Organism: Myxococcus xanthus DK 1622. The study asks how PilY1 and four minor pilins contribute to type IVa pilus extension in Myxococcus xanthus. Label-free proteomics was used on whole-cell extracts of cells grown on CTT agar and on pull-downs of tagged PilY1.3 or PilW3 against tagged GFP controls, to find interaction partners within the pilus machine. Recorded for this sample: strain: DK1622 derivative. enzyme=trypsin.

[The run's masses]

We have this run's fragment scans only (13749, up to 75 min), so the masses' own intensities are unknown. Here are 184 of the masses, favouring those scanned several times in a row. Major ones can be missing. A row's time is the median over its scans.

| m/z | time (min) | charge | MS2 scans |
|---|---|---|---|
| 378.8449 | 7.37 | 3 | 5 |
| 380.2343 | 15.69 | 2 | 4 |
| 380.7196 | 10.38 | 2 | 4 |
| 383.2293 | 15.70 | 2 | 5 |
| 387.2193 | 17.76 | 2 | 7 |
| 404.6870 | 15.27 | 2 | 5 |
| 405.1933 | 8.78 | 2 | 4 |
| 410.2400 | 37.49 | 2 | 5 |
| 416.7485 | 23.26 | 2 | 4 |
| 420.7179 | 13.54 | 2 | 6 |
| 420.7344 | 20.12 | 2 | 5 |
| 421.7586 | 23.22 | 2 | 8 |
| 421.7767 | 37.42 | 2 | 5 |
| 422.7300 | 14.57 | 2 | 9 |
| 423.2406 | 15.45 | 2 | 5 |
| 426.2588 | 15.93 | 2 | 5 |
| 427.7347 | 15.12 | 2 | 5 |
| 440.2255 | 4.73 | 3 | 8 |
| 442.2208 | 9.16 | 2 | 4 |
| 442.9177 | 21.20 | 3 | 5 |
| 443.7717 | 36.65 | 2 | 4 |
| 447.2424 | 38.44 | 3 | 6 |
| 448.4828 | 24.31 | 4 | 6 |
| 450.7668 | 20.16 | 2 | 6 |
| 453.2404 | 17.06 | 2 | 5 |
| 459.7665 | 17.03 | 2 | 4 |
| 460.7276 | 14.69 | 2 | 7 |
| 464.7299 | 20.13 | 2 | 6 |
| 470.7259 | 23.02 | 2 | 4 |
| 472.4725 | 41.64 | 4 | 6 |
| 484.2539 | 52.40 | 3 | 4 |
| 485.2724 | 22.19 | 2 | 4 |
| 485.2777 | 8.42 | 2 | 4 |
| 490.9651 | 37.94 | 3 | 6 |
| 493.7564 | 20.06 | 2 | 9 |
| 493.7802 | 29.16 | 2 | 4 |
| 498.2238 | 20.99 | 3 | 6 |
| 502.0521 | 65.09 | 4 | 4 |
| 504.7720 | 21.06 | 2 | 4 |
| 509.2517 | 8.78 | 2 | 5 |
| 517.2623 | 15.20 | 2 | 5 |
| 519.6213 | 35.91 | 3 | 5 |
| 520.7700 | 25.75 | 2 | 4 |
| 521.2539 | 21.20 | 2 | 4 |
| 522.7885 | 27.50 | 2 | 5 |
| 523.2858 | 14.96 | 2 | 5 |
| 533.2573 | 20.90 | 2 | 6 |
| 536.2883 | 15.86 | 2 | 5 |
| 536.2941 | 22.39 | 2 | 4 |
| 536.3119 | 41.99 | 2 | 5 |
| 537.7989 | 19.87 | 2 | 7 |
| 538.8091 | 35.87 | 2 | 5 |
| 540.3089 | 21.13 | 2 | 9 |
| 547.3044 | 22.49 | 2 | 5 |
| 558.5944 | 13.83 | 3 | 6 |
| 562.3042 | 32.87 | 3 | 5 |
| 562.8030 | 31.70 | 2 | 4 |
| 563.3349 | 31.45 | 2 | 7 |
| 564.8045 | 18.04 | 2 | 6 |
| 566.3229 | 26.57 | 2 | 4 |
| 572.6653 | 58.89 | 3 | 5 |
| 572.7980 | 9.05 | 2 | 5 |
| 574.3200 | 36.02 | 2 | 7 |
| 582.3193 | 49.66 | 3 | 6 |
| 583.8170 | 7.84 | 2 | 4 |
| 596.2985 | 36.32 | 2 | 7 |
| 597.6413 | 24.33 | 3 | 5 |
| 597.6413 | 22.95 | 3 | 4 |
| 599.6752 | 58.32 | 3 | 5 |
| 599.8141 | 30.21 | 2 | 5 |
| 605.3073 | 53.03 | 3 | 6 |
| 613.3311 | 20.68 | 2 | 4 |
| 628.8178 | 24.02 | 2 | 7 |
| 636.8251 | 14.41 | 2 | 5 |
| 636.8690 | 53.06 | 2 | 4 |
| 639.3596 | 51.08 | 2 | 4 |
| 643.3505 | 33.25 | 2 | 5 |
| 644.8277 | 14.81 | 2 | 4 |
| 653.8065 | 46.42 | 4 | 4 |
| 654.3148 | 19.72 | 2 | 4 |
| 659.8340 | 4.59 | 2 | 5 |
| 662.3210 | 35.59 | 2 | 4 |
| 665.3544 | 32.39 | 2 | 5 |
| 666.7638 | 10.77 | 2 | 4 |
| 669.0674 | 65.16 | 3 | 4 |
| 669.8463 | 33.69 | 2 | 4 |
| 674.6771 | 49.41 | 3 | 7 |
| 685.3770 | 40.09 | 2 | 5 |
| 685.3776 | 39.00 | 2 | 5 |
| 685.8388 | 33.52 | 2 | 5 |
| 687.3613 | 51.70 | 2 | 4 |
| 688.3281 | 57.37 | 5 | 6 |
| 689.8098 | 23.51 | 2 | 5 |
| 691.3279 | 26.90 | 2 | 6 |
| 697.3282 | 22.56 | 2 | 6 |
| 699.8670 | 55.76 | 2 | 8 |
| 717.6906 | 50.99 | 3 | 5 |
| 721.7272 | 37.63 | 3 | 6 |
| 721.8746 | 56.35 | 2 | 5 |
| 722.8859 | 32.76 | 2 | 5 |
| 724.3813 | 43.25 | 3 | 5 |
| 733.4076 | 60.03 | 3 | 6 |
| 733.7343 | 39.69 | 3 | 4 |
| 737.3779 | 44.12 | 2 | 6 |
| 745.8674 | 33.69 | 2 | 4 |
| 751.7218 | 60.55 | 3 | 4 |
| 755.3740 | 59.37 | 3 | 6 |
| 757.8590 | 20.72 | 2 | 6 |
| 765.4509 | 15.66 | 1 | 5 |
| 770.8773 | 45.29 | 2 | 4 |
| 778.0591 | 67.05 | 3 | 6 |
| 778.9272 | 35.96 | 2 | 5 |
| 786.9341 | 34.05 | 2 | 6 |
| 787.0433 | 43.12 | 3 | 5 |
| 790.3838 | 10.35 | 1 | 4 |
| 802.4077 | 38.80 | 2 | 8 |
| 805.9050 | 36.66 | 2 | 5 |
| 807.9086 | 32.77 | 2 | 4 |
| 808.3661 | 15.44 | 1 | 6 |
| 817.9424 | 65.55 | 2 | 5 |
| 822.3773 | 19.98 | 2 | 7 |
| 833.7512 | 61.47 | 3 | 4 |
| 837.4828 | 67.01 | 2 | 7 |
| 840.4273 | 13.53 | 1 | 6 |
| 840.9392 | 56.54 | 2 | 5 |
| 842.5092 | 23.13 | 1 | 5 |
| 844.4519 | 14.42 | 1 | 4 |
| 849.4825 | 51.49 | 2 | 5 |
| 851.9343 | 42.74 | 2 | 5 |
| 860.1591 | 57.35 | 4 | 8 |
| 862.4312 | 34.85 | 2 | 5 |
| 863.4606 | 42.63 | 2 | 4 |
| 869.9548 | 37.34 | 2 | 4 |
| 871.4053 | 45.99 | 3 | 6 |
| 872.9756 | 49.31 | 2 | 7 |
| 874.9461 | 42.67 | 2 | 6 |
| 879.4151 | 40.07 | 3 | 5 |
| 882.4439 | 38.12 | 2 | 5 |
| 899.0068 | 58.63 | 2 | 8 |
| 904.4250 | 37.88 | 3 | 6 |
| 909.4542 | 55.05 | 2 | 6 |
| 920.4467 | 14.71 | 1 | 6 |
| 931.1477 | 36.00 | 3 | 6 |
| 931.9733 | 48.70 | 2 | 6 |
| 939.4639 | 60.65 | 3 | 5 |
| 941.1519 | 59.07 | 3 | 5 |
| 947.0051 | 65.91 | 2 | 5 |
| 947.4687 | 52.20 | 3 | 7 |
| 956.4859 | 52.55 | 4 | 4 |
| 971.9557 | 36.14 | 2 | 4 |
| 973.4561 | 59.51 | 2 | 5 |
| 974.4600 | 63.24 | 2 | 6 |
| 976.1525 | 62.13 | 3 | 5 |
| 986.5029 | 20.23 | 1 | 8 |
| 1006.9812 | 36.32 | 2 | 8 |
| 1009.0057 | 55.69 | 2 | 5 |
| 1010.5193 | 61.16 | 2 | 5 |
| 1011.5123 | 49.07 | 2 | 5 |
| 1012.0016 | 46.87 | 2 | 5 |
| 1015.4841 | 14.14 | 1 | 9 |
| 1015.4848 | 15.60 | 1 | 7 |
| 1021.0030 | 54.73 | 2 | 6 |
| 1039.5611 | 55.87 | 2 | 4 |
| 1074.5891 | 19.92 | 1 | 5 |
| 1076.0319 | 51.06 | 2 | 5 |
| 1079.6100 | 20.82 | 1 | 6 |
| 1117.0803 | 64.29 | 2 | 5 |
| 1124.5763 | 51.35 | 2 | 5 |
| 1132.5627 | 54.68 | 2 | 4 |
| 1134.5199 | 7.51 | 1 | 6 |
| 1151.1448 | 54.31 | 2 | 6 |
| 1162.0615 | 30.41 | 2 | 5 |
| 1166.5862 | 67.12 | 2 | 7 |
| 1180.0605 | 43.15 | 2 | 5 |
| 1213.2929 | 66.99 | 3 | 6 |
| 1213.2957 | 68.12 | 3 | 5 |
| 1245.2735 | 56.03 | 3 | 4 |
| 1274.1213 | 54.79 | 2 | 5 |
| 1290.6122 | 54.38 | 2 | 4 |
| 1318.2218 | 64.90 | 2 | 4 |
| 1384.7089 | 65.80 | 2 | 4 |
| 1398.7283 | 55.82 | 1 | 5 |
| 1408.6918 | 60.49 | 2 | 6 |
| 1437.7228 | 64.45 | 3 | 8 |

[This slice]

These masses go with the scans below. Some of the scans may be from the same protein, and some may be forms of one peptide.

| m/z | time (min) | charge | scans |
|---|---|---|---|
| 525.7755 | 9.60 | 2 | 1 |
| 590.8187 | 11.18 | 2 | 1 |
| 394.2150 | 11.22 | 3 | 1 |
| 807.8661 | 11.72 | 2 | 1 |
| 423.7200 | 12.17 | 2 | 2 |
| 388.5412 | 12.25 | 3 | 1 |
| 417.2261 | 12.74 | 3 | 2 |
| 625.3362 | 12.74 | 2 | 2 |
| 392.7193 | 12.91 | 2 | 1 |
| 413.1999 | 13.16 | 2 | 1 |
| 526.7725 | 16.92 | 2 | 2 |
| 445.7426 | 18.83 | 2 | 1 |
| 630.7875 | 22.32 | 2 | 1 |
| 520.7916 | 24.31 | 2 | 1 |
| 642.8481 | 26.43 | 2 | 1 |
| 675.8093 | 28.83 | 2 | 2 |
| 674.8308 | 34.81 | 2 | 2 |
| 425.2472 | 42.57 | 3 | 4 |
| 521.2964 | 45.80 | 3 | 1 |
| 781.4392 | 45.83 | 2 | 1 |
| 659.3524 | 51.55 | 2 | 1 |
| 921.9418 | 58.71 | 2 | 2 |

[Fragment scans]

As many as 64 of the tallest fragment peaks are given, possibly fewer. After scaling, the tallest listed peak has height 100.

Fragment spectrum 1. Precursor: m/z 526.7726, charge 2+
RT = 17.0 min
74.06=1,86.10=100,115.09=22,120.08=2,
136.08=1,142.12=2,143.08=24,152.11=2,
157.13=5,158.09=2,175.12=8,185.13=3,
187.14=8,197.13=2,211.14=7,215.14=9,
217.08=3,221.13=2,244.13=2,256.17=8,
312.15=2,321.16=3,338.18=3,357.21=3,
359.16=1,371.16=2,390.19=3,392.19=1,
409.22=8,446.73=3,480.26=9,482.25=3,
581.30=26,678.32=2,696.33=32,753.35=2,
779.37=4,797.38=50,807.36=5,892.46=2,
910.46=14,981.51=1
Best match: AALTDTAAYR
Confidence in the match: near certain
Source protein: Outer membrane protein beta-barrel domain-containing protein (MXAN_5809, Q1D077)
Annotated peaks:
175.12 y1 +R
338.18 y2 +Y
409.22 y3 +A
480.26 y4 +A
581.30 y5 +T
696.33 y6 +D
797.38 y7 +T
910.46 y8 +L
981.51 y9 +A
143.08 b2 +AA
256.17 b3 +L
357.21 b4 +T
158.09 y1-NH3
321.16 y2-NH3
392.19 y3-NH3
678.32 y6-H2O
779.37 y7-H2O
390.19 y7-H2O++
892.46 y8-H2O
446.73 y8-H2O++
482.25 y9-H2O++
115.09 a2
157.13 int AL-CO
185.13 int AL
187.14 int LT-CO
197.13 int LT-H2O
215.14 int LT
217.08 int TD
244.13 int TAA
359.16 int DTAA
74.06 immonium T
86.10 immonium L/I
136.08 immonium Y

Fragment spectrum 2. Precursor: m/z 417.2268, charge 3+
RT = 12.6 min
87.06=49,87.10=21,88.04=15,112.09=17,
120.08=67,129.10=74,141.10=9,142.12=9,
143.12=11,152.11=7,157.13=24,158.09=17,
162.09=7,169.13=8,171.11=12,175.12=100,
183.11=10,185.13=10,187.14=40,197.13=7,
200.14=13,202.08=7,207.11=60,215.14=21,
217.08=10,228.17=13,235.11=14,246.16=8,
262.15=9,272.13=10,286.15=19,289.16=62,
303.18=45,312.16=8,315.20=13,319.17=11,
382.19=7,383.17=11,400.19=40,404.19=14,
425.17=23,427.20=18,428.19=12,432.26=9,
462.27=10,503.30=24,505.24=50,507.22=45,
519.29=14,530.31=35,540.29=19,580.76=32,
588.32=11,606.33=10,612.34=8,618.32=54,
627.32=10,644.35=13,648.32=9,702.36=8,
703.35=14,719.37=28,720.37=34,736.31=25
Best match: KVSFGSNINQR
Confidence in the match: near certain
Source protein: Outer membrane protein beta-barrel domain-containing protein (MXAN_5809, Q1D077)
Annotated peaks:
175.12 y1 +R
303.18 y2 +Q
530.31 y4 +IN
644.35 y5 +N
228.17 b2 +KV
315.20 b3 +S
462.27 b4 +F
519.29 b5 +G
606.33 b6 +S
720.37 b7 +N
158.09 y1-NH3
286.15 y2-NH3
400.19 y3-NH3
627.32 y5-NH3
588.32 b6-H2O
702.36 b7-H2O
703.35 b7-NH3
87.06 immonium N
112.09 immonium R-NH3
120.08 immonium F

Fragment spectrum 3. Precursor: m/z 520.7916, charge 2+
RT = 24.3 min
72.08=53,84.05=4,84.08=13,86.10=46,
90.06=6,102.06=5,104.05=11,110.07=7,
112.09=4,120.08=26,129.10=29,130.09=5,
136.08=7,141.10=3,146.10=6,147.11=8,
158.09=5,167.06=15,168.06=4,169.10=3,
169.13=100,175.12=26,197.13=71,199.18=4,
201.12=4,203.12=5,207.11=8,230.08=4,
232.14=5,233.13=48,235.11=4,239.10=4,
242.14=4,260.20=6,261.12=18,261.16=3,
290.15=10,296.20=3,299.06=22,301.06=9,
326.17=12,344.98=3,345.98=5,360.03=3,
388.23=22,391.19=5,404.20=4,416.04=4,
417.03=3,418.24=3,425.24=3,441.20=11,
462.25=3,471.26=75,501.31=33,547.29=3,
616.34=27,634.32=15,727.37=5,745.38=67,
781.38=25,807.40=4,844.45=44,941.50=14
Best match: VPVEDIGVGR
Confidence in the match: near certain
Source protein: Polysaccharide biosynthesis/export protein (MXAN_1915, Q1DB14)
Annotated peaks:
175.12 y1 +R
232.14 y2 +G
388.23 y4 +GV
501.31 y5 +I
616.34 y6 +D
745.38 y7 +E
844.45 y8 +V
941.50 y9 +P
471.26 y9++
197.13 b2 +VP
296.20 b3 +V
425.24 b4 +E
158.09 y1-NH3
727.37 y7-H2O
462.25 y9-H2O++
169.13 a2
326.17 int PVE
441.20 int PVED
72.08 immonium V
84.05 immonium E-H2O
86.10 immonium L/I
102.06 immonium E
112.09 immonium R-NH3

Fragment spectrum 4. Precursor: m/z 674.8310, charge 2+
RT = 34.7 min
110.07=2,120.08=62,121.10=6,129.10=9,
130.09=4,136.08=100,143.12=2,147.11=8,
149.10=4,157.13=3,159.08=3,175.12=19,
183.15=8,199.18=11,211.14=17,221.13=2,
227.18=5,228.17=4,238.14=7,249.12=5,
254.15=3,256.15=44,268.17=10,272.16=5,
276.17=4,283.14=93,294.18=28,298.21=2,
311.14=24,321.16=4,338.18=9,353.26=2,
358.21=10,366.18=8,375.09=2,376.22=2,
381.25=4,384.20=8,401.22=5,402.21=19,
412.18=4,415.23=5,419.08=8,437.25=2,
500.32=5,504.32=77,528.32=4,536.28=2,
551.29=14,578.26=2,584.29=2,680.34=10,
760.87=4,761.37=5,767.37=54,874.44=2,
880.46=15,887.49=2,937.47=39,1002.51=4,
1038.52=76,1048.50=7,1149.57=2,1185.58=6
Best match: YFTGLSENVYR
Confidence in the match: near certain
Source protein: Peptidase, M20E (Gly-X carboxypeptidase) subfamily (MXAN_2289, Q1DA13)
Annotated peaks:
175.12 y1 +R
338.18 y2 +Y
437.25 y3 +V
551.29 y4 +N
680.34 y5 +E
767.37 y6 +S
880.46 y7 +L
937.47 y8 +G
1038.52 y9 +T
1185.58 y10 +F
311.14 b2 +YF
412.18 b3 +T
321.16 y2-NH3
584.29 y10-H2O++
283.14 a2
384.20 a3
159.08 int TG
221.13 int FT-CO
249.12 int FT
254.15 int TGL-H2O
272.16 int TGL
120.08 immonium F
136.08 immonium Y

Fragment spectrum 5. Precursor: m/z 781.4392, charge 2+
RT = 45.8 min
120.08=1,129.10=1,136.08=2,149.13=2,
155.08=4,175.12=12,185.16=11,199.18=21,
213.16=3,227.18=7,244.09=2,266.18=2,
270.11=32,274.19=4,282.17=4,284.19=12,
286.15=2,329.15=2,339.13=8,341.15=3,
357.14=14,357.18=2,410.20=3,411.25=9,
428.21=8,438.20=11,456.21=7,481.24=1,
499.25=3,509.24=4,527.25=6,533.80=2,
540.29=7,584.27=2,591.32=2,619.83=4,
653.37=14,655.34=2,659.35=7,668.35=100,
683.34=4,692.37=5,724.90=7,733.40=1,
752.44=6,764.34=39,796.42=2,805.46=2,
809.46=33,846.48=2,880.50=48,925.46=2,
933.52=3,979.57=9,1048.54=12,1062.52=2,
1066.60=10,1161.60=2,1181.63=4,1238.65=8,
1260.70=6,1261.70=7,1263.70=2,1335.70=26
Best match: ILPGDSVAGVLEHVR
Confidence in the match: near certain
Source protein: Peptidase, M20E (Gly-X carboxypeptidase) subfamily (MXAN_2289, Q1DA13)
Annotated peaks:
175.12 y1 +R
274.19 y2 +V
411.25 y3 +H
540.29 y4 +E
653.37 y5 +L
752.44 y6 +V
809.46 y7 +G
880.50 y8 +A
979.57 y9 +V
1066.60 y10 +S
533.80 y10++
1181.63 y11 +D
591.32 y11++
1238.65 y12 +G
619.83 y12++
1335.70 y13 +P
668.35 y13++
724.90 y14++ +L
227.18 b2 +IL
659.35 y13-H2O++
199.18 a2
155.08 int PG
185.16 int VL-CO
213.16 int VL
270.11 int PGD
357.14 int PGDS
456.21 int PGDSV
527.25 int PGDSVA

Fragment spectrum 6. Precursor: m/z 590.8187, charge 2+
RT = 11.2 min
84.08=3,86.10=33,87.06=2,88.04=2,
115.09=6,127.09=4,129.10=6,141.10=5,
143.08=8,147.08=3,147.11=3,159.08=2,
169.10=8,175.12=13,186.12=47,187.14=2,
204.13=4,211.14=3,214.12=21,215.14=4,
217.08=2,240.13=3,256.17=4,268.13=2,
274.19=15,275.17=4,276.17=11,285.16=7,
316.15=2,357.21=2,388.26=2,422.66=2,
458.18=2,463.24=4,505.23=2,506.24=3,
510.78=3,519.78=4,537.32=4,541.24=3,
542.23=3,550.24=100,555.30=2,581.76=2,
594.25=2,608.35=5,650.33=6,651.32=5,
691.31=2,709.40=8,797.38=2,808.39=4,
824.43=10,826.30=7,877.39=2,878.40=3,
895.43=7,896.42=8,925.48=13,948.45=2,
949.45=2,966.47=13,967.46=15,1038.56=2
Compared with scan 1, the neutral mass is about 128.09 Da heavier. Recurring here: scan 1's b2, b3 and b4. Moved by the same mass: scan 1's y3 to 537.32 (y4 here), y4 to 608.35 (y5 here), y5 to 709.40 (y6 here), y6 to 824.43 (y7 here), y7 to 925.48 (y8 here).
Best match: AALTDTAAYRK
Confidence in the match: near certain
Source protein: Outer membrane protein beta-barrel domain-containing protein (MXAN_5809, Q1D077)
Annotated peaks:
147.11 y1 +K
537.32 y4 +AYR
608.35 y5 +A
709.40 y6 +T
824.43 y7 +D
925.48 y8 +T
463.24 y8++
1038.56 y9 +L
519.78 y9++
555.30 y10++ +A
143.08 b2 +AA
256.17 b3 +L
357.21 b4 +T
129.10 y1-H2O
510.78 y9-H2O++
115.09 a2
84.08 immonium K-NH3
86.10 immonium L/I
88.04 immonium D

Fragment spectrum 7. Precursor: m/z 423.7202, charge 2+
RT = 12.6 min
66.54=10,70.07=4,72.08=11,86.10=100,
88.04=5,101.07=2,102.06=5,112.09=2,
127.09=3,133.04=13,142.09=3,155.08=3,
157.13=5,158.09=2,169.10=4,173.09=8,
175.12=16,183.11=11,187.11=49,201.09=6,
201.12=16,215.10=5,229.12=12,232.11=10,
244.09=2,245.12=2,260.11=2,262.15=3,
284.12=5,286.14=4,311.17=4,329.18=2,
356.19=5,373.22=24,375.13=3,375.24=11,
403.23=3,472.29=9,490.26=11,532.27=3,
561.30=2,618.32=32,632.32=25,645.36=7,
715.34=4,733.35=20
Best match: LDGADLSR
Confidence in the match: near certain
Source protein: Peptidase, M20E (Gly-X carboxypeptidase) subfamily (MXAN_2289, Q1DA13)
Annotated peaks:
175.12 y1 +R
262.15 y2 +S
375.24 y3 +L
490.26 y4 +D
561.30 y5 +A
618.32 y6 +G
733.35 y7 +D
229.12 b2 +LD
286.14 b3 +G
158.09 y1-NH3
245.12 y2-NH3
715.34 y7-H2O
201.12 a2
244.09 int DGA
86.10 immonium L/I
88.04 immonium D
112.09 immonium R-NH3
Likely also present: DVC[+57.0215]VPTR (2+), giving b2 215.10, y3 373.22, b3 375.13, y4 472.29, y5 632.32

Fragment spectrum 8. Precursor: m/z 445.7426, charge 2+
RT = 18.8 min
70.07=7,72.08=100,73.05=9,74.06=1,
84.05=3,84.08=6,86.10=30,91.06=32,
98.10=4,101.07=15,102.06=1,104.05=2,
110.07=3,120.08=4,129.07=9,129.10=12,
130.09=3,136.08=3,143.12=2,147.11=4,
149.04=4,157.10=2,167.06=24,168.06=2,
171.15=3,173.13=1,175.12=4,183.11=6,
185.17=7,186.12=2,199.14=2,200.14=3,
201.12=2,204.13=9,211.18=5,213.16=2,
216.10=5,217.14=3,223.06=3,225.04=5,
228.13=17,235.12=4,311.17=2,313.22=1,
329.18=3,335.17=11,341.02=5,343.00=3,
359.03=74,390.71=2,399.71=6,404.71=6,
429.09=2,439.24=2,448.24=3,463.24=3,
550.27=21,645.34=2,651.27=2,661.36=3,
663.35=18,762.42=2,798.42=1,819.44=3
Best match: AGVLSQMGK
Confidence in the match: near certain
Source protein: DUF2911 domain-containing protein (MXAN_6196, Q1CZ46)
Annotated peaks:
147.11 y1 +K
204.13 y2 +G
335.17 y3 +M
463.24 y4 +Q
550.27 y5 +S
663.35 y6 +L
762.42 y7 +V
819.44 y8 +G
129.07 b2 +AG
228.13 b3 +V
129.10 y1-H2O
130.09 y1-NH3
186.12 y2-H2O
645.34 y6-H2O
101.07 a2
200.14 a3
157.10 int GV
173.13 int LS-CO
183.11 int LS-H2O
185.17 int VL-CO
201.12 int LS
213.16 int VL
216.10 int SQ
311.17 int LSQ-H2O
329.18 int LSQ
72.08 immonium V
84.05 immonium Q-NH3
84.08 immonium K-NH3
86.10 immonium L/I
104.05 immonium M

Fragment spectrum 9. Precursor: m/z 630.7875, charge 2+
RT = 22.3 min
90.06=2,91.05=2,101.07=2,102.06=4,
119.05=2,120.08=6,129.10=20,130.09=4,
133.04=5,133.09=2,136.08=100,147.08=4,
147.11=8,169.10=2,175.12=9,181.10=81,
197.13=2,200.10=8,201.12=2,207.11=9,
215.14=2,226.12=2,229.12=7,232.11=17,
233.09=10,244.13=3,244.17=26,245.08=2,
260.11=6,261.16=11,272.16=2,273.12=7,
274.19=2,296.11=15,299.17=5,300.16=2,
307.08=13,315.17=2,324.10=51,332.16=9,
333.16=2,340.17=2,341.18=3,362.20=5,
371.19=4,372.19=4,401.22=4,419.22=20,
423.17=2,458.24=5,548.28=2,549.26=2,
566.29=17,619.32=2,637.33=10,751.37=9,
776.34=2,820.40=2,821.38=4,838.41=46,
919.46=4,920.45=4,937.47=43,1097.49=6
Best match: YC[+57.0215]VSNAFGTNK
Confidence in the match: near certain
Source protein: Lipoprotein (MXAN_5392, Q1D1D4)
Annotated peaks:
147.11 y1 +K
261.16 y2 +N
362.20 y3 +T
419.22 y4 +G
566.29 y5 +F
637.33 y6 +A
751.37 y7 +N
838.41 y8 +S
937.47 y9 +V
549.26 y10++ +C[+57.0215]
324.10 b2 +YC[+57.0215]
423.17 b3 +V
129.10 y1-H2O
130.09 y1-NH3
244.13 y2-NH3
401.22 y4-H2O
548.28 y5-H2O
619.32 y6-H2O
820.40 y8-H2O
821.38 y8-NH3
919.46 y9-H2O
920.45 y9-NH3
296.11 a2
232.11 int C[+57.0215]V-CO
260.11 int C[+57.0215]V
273.12 int SNA
372.19 int VSNA
120.08 immonium F
133.04 immonium C(cam)
136.08 immonium Y

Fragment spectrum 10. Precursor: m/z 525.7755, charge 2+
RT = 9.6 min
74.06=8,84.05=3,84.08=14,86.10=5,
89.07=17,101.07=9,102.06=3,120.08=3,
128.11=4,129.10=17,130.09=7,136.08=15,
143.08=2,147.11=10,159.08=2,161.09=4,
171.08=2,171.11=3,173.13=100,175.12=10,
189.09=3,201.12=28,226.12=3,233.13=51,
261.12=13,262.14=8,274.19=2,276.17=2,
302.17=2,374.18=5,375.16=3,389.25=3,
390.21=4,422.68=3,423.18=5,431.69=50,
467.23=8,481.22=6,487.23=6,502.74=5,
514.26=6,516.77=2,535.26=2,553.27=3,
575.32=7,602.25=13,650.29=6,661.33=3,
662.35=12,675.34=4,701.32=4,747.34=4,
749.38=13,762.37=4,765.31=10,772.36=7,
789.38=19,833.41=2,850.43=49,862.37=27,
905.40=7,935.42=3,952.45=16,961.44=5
Best match: TVTSSGELTR
Confidence in the match: near certain
Source protein: Peptidase, S1C (Protease Do) subfamily (MXAN_2995, Q1D819)
Annotated peaks:
175.12 y1 +R
276.17 y2 +T
389.25 y3 +L
575.32 y5 +GE
662.35 y6 +S
749.38 y7 +S
850.43 y8 +T
201.12 b2 +TV
302.17 b3 +T
833.41 y8-NH3
74.06 a1
173.13 a2
516.77 prec-H2O++
84.05 immonium E-H2O
86.10 immonium L/I
102.06 immonium E

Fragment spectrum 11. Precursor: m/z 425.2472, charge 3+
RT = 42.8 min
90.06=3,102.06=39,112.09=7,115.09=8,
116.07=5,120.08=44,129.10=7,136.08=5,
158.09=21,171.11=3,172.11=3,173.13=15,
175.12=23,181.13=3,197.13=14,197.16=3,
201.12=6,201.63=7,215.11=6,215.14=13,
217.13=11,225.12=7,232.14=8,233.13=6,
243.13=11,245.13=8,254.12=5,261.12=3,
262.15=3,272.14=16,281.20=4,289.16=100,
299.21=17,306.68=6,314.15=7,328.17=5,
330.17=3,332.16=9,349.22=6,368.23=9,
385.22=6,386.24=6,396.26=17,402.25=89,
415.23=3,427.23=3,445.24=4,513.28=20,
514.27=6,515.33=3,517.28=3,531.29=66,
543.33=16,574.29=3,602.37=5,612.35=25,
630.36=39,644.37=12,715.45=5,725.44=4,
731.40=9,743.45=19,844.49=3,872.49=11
Best match: KGLPFSLELGGR
Confidence in the match: near certain
Source protein: Outer membrane protein beta-barrel domain-containing protein (MXAN_5809, Q1D077)
Annotated peaks:
175.12 y1 +R
232.14 y2 +G
289.16 y3 +G
402.25 y4 +L
201.63 y4++
531.29 y5 +E
644.37 y6 +L
731.40 y7 +S
299.21 b3 +KGL
396.26 b4 +P
543.33 b5 +F
630.36 b6 +S
743.45 b7 +L
872.49 b8 +E
158.09 y1-NH3
215.11 y2-NH3
272.14 y3-NH3
385.22 y4-NH3
513.28 y5-H2O
281.20 b3-H2O
612.35 b6-H2O
306.68 b6-H2O++
725.44 b7-H2O
515.33 a5
602.37 a6
715.45 a7
844.49 a8
171.11 int GL
173.13 int SL-CO
201.12 int SL
215.14 int LE-CO
217.13 int PF-CO
225.12 int LE-H2O
243.13 int LE
245.13 int PF
314.15 int PFS-H2O
330.17 int SLE
332.16 int PFS
415.23 int GLPF
445.24 int LPFS
574.29 int PFSLE
102.06 immonium E
112.09 immonium R-NH3
120.08 immonium F

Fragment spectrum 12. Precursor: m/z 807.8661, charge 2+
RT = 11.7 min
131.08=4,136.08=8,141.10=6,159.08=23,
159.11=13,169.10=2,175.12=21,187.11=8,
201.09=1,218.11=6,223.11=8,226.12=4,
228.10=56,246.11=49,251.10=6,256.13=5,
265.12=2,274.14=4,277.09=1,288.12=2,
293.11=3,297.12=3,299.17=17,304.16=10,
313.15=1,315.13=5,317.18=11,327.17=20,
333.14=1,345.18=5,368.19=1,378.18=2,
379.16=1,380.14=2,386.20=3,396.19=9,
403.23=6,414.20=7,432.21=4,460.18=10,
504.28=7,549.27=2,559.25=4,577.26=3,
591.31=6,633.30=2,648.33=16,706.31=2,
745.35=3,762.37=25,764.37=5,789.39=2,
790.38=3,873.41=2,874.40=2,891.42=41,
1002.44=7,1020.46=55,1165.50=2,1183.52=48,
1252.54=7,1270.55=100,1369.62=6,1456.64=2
Best match: TGSVSYEENGSTVER
Confidence in the match: near certain
Source protein: Outer membrane protein beta-barrel domain-containing protein (MXAN_5809, Q1D077)
Annotated peaks:
175.12 y1 +R
304.16 y2 +E
403.23 y3 +V
504.28 y4 +T
591.31 y5 +S
648.33 y6 +G
762.37 y7 +N
891.42 y8 +E
1020.46 y9 +E
1183.52 y10 +Y
1270.55 y11 +S
1369.62 y12 +V
159.08 b2 +TG
246.11 b3 +S
345.18 b4 +V
432.21 b5 +S
386.20 y3-NH3
745.35 y7-NH3
873.41 y8-H2O
874.40 y8-NH3
1002.44 y9-H2O
1165.50 y10-H2O
1252.54 y11-H2O
228.10 b3-H2O
327.17 b4-H2O
414.20 b5-H2O
577.26 b6-H2O
706.31 b7-H2O
131.08 a2
218.11 a3
317.18 a4
159.11 int SV-CO
169.10 int SV-H2O
187.11 int SV
223.11 int SY-CO
251.10 int SY
256.13 int SVS-H2O
265.12 int YE-CO
274.14 int SVS
293.11 int YE
380.14 int SYE
136.08 immonium Y

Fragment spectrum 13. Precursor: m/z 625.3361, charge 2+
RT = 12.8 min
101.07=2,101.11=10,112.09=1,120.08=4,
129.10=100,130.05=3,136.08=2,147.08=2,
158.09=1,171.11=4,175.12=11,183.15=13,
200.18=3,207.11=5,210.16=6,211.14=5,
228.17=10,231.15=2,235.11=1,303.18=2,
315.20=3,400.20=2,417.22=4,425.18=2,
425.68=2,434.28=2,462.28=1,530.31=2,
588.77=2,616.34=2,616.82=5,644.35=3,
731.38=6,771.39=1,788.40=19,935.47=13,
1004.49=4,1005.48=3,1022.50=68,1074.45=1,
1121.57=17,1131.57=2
The same neutral mass as scan 2, at another charge and at about the same time. Shared peaks include scan 2's b2, b3, b4, y1, y2, y4 and y5.
Best match: KVSFGSNINQR
Confidence in the match: near certain
Source protein: Outer membrane protein beta-barrel domain-containing protein (MXAN_5809, Q1D077)
Annotated peaks:
175.12 y1 +R
303.18 y2 +Q
417.22 y3 +N
530.31 y4 +I
644.35 y5 +N
731.38 y6 +S
788.40 y7 +G
935.47 y8 +F
1022.50 y9 +S
1121.57 y10 +V
228.17 b2 +KV
315.20 b3 +S
462.28 b4 +F
158.09 y1-NH3
400.20 y3-NH3
1004.49 y9-H2O
1005.48 y9-NH3
210.16 b2-H2O
211.14 b2-NH3
101.11 a1
200.18 a2
434.28 a4
616.82 prec-NH3++
207.11 int SF-CO
235.11 int SF
101.07 immonium Q
112.09 immonium R-NH3
120.08 immonium F

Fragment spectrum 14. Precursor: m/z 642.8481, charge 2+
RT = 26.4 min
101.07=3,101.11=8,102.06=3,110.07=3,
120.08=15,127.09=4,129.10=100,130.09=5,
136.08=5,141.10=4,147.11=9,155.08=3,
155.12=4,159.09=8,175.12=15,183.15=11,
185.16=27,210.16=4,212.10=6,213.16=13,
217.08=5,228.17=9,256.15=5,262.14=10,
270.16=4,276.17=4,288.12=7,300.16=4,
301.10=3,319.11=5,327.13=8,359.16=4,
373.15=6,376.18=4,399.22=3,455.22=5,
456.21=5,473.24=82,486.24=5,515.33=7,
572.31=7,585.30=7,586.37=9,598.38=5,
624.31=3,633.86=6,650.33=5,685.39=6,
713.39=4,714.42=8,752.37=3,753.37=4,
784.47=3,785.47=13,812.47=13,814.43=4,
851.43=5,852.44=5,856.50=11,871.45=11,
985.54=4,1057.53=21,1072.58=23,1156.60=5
Best match: KVWGELVPNDK
Confidence in the match: near certain
Source protein: DUF2911 domain-containing protein (MXAN_6196, Q1CZ46)
Annotated peaks:
147.11 y1 +K
262.14 y2 +D
376.18 y3 +N
473.24 y4 +P
572.31 y5 +V
685.39 y6 +L
814.43 y7 +E
871.45 y8 +G
1057.53 y9 +W
1156.60 y10 +V
228.17 b2 +KV
713.39 b6
812.47 b7 +V
129.10 y1-H2O
130.09 y1-NH3
359.16 y3-NH3
455.22 y4-H2O
456.21 y4-NH3
210.16 b2-H2O
101.11 a1
784.47 a7
300.16 int GEL
327.13 int PND
373.15 int WGE
399.22 int GELV
486.24 int WGEL
102.06 immonium E
159.09 immonium W

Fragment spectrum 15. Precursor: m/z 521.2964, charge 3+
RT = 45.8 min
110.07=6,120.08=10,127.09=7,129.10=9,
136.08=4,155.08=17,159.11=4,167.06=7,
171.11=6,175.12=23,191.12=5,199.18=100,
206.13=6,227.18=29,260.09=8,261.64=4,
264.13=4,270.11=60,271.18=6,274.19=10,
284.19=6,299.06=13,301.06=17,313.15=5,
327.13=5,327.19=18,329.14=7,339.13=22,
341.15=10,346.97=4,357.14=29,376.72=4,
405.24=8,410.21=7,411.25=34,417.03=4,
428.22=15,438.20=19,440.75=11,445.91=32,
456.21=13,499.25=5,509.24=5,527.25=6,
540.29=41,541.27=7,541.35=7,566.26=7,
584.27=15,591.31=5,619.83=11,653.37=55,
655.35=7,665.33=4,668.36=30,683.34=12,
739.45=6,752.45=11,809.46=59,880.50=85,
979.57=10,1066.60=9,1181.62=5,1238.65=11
Same neutral mass as scan 5, at another charge and at about the same time. The peaks in common include scan 5's y8, y9, y10, y11, y11++, y12, y12++ and y13++.
Best match: ILPGDSVAGVLEHVR
Confidence in the match: near certain
Source protein: Peptidase, M20E (Gly-X carboxypeptidase) subfamily (MXAN_2289, Q1DA13)
Annotated peaks:
175.12 y1 +R
274.19 y2 +V
411.25 y3 +H
206.13 y3++
540.29 y4 +E
653.37 y5 +L
327.19 y5++
752.45 y6 +V
376.72 y6++
809.46 y7 +G
405.24 y7++
880.50 y8 +A
440.75 y8++
979.57 y9 +V
1066.60 y10 +S
1181.62 y11 +D
591.31 y11++
1238.65 y12 +G
619.83 y12++
668.36 y13++ +P
445.91 y13+++
227.18 b2 +IL
261.64 y4-H2O++
199.18 a2
127.09 int PG-CO
155.08 int PG
171.11 int VA
260.09 int GDS
270.11 int PGD
357.14 int PGDS
456.21 int PGDSV
527.25 int PGDSVA
110.07 immonium H

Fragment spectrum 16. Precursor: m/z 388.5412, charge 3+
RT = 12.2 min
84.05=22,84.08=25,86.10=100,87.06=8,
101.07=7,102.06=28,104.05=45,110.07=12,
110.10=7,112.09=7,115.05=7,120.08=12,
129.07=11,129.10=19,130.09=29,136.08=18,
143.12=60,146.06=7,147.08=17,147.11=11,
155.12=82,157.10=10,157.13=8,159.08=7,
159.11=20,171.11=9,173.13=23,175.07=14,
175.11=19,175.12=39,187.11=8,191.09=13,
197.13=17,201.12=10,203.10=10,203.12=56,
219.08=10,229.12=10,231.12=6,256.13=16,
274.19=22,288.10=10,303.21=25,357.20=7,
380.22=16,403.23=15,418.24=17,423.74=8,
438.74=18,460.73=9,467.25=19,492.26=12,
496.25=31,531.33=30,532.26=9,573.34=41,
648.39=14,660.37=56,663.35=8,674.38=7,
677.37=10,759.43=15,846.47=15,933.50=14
Best match: VMSSVEIDRK
Confidence in the match: near certain
Source protein: Lipoprotein (MXAN_6185, Q1CZ57)
Annotated peaks:
147.11 y1 +K
303.21 y2 +R
418.24 y3 +D
531.33 y4 +I
660.37 y5 +E
759.43 y6 +V
380.22 y6++
846.47 y7 +S
423.74 y7++
933.50 y8 +S
467.25 y8++
231.12 b2 +VM
129.10 y1-H2O
130.09 y1-NH3
203.12 a2
84.05 immonium E-H2O
84.08 immonium K-NH3
86.10 immonium L/I
102.06 immonium E
104.05 immonium M
112.09 immonium R-NH3

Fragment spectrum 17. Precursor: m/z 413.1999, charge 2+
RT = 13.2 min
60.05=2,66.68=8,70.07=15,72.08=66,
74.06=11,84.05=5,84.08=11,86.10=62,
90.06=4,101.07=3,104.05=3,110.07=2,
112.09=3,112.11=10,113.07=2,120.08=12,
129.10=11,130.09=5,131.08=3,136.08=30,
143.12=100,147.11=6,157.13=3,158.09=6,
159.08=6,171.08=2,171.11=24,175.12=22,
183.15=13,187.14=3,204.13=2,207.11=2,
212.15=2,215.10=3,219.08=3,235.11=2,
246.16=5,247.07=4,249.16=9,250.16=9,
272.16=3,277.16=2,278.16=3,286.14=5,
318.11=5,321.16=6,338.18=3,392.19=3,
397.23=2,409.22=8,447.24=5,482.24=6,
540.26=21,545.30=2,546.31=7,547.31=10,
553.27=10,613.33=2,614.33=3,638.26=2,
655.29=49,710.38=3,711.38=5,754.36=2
Best match: AVDMAYR
Confidence in the match: near certain
Source protein: 4-vinyl reductase 4VR domain-containing protein (MXAN_6755, Q1CXK1)
Annotated peaks:
175.12 y1 +R
338.18 y2 +Y
409.22 y3 +A
540.26 y4 +M
655.29 y5 +D
754.36 y6 +V
171.11 b2 +AV
286.14 b3 +D
158.09 y1-NH3
321.16 y2-NH3
392.19 y3-NH3
638.26 y5-NH3
143.12 a2
207.11 int AY-CO
215.10 int VD
219.08 int DM-CO
235.11 int AY
247.07 int DM
318.11 int DMA
72.08 immonium V
104.05 immonium M
112.09 immonium R-NH3
136.08 immonium Y

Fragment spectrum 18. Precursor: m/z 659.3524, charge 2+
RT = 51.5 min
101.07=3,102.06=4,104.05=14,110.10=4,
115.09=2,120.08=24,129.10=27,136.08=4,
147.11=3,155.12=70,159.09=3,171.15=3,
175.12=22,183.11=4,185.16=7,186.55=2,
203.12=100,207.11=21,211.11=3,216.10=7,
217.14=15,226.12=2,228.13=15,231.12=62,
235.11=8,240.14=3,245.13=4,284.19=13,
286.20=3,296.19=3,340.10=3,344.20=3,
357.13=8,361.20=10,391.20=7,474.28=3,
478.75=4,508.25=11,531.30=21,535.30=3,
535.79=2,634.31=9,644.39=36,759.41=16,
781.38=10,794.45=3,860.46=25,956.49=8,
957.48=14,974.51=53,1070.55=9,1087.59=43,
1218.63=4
Best match: VMLNTDLGLWR
Confidence in the match: near certain
Source protein: DUF2911 domain-containing protein (MXAN_6196, Q1CZ46)
Annotated peaks:
175.12 y1 +R
361.20 y2 +W
474.28 y3 +L
531.30 y4 +G
644.39 y5 +L
759.41 y6 +D
860.46 y7 +T
974.51 y8 +N
1087.59 y9 +L
1218.63 y10 +M
231.12 b2 +VM
344.20 b3 +L
957.48 y8-NH3
478.75 y8-H2O++
535.30 y9-H2O++
535.79 y9-NH3++
203.12 a2
216.10 int NT
217.14 int ML-CO
228.13 int LN
245.13 int ML
104.05 immonium M
159.09 immonium W

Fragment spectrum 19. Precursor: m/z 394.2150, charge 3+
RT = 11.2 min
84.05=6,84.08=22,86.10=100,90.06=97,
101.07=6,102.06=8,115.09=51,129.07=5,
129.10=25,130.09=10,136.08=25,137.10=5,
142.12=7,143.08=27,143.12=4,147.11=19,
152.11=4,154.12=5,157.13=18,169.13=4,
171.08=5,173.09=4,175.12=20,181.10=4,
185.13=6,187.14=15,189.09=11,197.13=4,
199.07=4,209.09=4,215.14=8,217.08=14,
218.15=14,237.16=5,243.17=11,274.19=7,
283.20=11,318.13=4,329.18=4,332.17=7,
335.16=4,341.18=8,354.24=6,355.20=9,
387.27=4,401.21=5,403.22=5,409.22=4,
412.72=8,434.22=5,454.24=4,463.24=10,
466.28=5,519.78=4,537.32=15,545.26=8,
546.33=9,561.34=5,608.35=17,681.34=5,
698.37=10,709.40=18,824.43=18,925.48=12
Same neutral mass as scan 6, in a different charge state and at about the same time. Recurring here: that scan's y1, y4, y5, y6, y7, y8, y8++ and y9++.
Best match: AALTDTAAYRK
Confidence in the match: near certain
Source protein: Outer membrane protein beta-barrel domain-containing protein (MXAN_5809, Q1D077)
Annotated peaks:
147.11 y1 +K
466.28 y3 +YR
537.32 y4 +A
608.35 y5 +A
709.40 y6 +T
355.20 y6++
824.43 y7 +D
412.72 y7++
925.48 y8 +T
463.24 y8++
519.78 y9++ +L
143.08 b2 +AA
129.10 y1-H2O
130.09 y1-NH3
115.09 a2
157.13 int AL-CO
173.09 int TA
185.13 int AL
187.14 int LT-CO
189.09 int TD-CO
197.13 int LT-H2O
199.07 int TD-H2O
215.14 int LT
217.08 int TD
318.13 int TDT
84.08 immonium K-NH3
86.10 immonium L/I
136.08 immonium Y

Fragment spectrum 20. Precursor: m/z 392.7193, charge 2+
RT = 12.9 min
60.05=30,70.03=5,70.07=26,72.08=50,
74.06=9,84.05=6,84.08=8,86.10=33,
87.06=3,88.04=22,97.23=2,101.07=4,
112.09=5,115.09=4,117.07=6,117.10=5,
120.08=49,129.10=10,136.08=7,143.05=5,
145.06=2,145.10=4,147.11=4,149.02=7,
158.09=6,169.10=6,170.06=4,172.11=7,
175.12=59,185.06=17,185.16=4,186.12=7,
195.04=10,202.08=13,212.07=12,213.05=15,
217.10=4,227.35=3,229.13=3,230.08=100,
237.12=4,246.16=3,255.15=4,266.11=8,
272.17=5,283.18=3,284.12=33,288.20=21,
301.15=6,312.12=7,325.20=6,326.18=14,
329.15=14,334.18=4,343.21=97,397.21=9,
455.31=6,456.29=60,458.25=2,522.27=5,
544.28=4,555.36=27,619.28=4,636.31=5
Best match: DNVLPAR
Confidence in the match: near certain
Source protein: Peptidase, M20E (Gly-X carboxypeptidase) subfamily (MXAN_2289, Q1DA13)
Annotated peaks:
175.12 y1 +R
246.16 y2 +A
343.21 y3 +P
456.29 y4 +L
555.36 y5 +V
230.08 b2 +DN
329.15 b3 +V
158.09 y1-NH3
229.13 y2-NH3
325.20 y3-H2O
326.18 y3-NH3
212.07 b2-H2O
213.05 b2-NH3
312.12 b3-NH3
88.04 a1
202.08 a2
301.15 a3
169.10 int PA
70.07 immonium P
72.08 immonium V
86.10 immonium L/I
87.06 immonium N
112.09 immonium R-NH3

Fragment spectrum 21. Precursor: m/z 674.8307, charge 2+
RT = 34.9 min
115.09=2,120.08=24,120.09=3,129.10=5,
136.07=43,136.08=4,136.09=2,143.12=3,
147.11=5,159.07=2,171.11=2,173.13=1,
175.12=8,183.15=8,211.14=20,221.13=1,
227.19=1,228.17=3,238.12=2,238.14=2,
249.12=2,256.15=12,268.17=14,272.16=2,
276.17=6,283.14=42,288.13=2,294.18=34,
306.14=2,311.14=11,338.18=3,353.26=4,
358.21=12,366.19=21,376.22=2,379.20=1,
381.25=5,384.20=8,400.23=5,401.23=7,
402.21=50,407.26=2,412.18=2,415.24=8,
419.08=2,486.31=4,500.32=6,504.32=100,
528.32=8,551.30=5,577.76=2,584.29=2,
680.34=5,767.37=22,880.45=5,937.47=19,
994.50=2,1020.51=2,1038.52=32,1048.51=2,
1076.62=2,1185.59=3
The same precursor as scan 4 and at about the same time. Recurring here: that scan's y2, y4, y5, y6, y7, y8, y9 and y10.
Best match: YFTGLSENVYR
Confidence in the match: near certain
Source protein: Peptidase, M20E (Gly-X carboxypeptidase) subfamily (MXAN_2289, Q1DA13)
Annotated peaks:
175.12 y1 +R
338.18 y2 +Y
551.30 y4 +NV
680.34 y5 +E
767.37 y6 +S
880.45 y7 +L
937.47 y8 +G
1038.52 y9 +T
1185.59 y10 +F
311.14 b2 +YF
412.18 b3 +T
1020.51 y9-H2O
584.29 y10-H2O++
283.14 a2
384.20 a3
272.16 int TGL
288.13 int FTG-H2O
306.14 int FTG
120.08 immonium F
136.07 immonium Y

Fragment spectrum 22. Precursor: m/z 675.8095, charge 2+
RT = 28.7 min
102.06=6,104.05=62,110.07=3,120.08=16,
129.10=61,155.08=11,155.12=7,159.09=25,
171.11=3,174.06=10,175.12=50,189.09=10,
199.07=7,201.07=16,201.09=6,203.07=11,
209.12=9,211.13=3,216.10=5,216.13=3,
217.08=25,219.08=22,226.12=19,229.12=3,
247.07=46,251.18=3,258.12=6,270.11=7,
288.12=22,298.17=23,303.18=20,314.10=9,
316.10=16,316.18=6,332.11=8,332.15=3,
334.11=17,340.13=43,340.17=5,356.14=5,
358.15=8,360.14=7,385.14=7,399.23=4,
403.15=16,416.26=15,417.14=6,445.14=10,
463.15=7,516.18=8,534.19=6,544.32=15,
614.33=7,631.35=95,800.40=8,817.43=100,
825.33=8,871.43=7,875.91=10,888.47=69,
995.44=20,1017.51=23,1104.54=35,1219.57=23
Best match: MDSEAWSQLQR
Confidence in the match: near certain
Source protein: Peptidase, M20E (Gly-X carboxypeptidase) subfamily (MXAN_2289, Q1DA13)
Annotated peaks:
175.12 y1 +R
303.18 y2 +Q
416.26 y3 +L
544.32 y4 +Q
631.35 y5 +S
316.18 y5++
817.43 y6 +W
888.47 y7 +A
1017.51 y8 +E
1104.54 y9 +S
1219.57 y10 +D
247.07 b2 +MD
334.11 b3 +S
463.15 b4 +E
534.19 b5 +A
399.23 y3-NH3
614.33 y5-NH3
800.40 y6-NH3
871.43 y7-NH3
316.10 b3-H2O
445.14 b4-H2O
516.18 b5-H2O
219.08 a2
189.09 int SE-CO
199.07 int SE-H2O
201.09 int EA
203.07 int DS
216.10 int SQ
217.08 int SE
258.12 int AW
270.11 int SEA-H2O
288.12 int SEA
314.10 int DSE-H2O
332.11 int DSE
403.15 int DSEA
102.06 immonium E
104.05 immonium M
159.09 immonium W

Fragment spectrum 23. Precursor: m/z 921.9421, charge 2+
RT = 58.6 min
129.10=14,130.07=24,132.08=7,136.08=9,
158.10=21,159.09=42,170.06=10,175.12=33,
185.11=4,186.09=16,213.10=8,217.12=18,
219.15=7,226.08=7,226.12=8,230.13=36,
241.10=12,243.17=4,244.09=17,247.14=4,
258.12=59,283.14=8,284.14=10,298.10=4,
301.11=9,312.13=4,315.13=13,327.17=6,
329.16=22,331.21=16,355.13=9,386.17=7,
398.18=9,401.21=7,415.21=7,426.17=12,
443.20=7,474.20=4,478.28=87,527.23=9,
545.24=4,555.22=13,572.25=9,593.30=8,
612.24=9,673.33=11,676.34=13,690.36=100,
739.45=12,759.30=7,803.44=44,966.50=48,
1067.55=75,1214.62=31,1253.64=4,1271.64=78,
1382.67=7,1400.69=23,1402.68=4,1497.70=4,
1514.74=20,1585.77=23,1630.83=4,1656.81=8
Best match: WAANEGFTYLPDFGVR
Confidence in the match: near certain
Source protein: Outer membrane protein beta-barrel domain-containing protein (MXAN_5809, Q1D077)
Annotated peaks:
175.12 y1 +R
331.21 y3 +GV
478.28 y4 +F
593.30 y5 +D
690.36 y6 +P
803.44 y7 +L
966.50 y8 +Y
1067.55 y9 +T
1214.62 y10 +F
1271.64 y11 +G
1400.69 y12 +E
1514.74 y13 +N
1585.77 y14 +A
1656.81 y15 +A
258.12 b2 +WA
329.16 b3 +A
443.20 b4 +N
572.25 b5 +E
673.33 y6-NH3
1253.64 y11-H2O
1382.67 y12-H2O
1497.70 y13-NH3
426.17 b4-NH3
555.22 b5-NH3
612.24 b6-NH3
759.30 b7-NH3
230.13 a2
415.21 a4
186.09 int AN
226.08 int NE-H2O
244.09 int NE
301.11 int NEG
315.13 int ANE
386.17 int AANE
136.08 immonium Y
159.09 immonium W

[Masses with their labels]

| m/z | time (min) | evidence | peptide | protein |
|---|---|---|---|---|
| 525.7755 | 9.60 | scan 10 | TVTSSGELTR | Peptidase, S1C (Protease Do) subfamily (Q1D819) |
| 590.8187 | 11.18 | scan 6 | AALTDTAAYRK | Outer membrane protein beta-barrel domain-containing protein (Q1D077) |
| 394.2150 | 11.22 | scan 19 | AALTDTAAYRK | Outer membrane protein beta-barrel domain-containing protein (Q1D077) |
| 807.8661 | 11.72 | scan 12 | TGSVSYEENGSTVER | Outer membrane protein beta-barrel domain-containing protein (Q1D077) |
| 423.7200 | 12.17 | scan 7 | LDGADLSR | Peptidase, M20E (Gly-X carboxypeptidase) subfamily (Q1DA13) |
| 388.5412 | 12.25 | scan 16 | VMSSVEIDRK | Lipoprotein (Q1CZ57) |
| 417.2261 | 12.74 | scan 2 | KVSFGSNINQR | Outer membrane protein beta-barrel domain-containing protein (Q1D077) |
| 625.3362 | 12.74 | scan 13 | KVSFGSNINQR | Outer membrane protein beta-barrel domain-containing protein (Q1D077) |
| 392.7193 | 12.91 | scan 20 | DNVLPAR | Peptidase, M20E (Gly-X carboxypeptidase) subfamily (Q1DA13) |
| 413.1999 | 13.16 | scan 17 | AVDMAYR | 4-vinyl reductase 4VR domain-containing protein (Q1CXK1) |
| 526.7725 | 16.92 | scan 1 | AALTDTAAYR | Outer membrane protein beta-barrel domain-containing protein (Q1D077) |
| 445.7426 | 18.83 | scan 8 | AGVLSQMGK | DUF2911 domain-containing protein (Q1CZ46) |
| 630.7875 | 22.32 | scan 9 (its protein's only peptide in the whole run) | YC[+57.0215]VSNAFGTNK | Lipoprotein (Q1D1D4) (rests on one peptide) |
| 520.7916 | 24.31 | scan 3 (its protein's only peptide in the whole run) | VPVEDIGVGR | Polysaccharide biosynthesis/export protein (Q1DB14) (rests on one peptide) |
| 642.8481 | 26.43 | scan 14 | KVWGELVPNDK | DUF2911 domain-containing protein (Q1CZ46) |
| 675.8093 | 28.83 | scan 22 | MDSEAWSQLQR | Peptidase, M20E (Gly-X carboxypeptidase) subfamily (Q1DA13) |
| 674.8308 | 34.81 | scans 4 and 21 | YFTGLSENVYR | Peptidase, M20E (Gly-X carboxypeptidase) subfamily (Q1DA13) |
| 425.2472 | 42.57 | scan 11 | KGLPFSLELGGR | Outer membrane protein beta-barrel domain-containing protein (Q1D077) |
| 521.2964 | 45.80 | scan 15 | ILPGDSVAGVLEHVR | Peptidase, M20E (Gly-X carboxypeptidase) subfamily (Q1DA13) |
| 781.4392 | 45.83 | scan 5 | ILPGDSVAGVLEHVR | Peptidase, M20E (Gly-X carboxypeptidase) subfamily (Q1DA13) |
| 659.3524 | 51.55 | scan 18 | VMLNTDLGLWR | DUF2911 domain-containing protein (Q1CZ46) |
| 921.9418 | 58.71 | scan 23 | WAANEGFTYLPDFGVR | Outer membrane protein beta-barrel domain-containing protein (Q1D077) |

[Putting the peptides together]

- Scans 1, 2, 6, 11, 12, 13, 19 and 23: 6 peptides of Outer membrane protein beta-barrel domain-containing protein (MXAN_5809, Q1D077). These scans cover residues 113-124, 142-157, 228-248 and 271-285 of its 301 residues.
- Scans 4, 5, 7, 15, 20, 21 and 22: 5 peptides of Peptidase, M20E (Gly-X carboxypeptidase) subfamily (MXAN_2289, Q1DA13). These scans cover residues 348-354, 363-377, 402-412, 436-446 and 452-459 of its 488 residues.
- Scans 8, 14 and 18: 3 peptides of DUF2911 domain-containing protein (MXAN_6196, Q1CZ46). These scans cover residues 61-71, 114-124 and 239-247 of its 285 residues.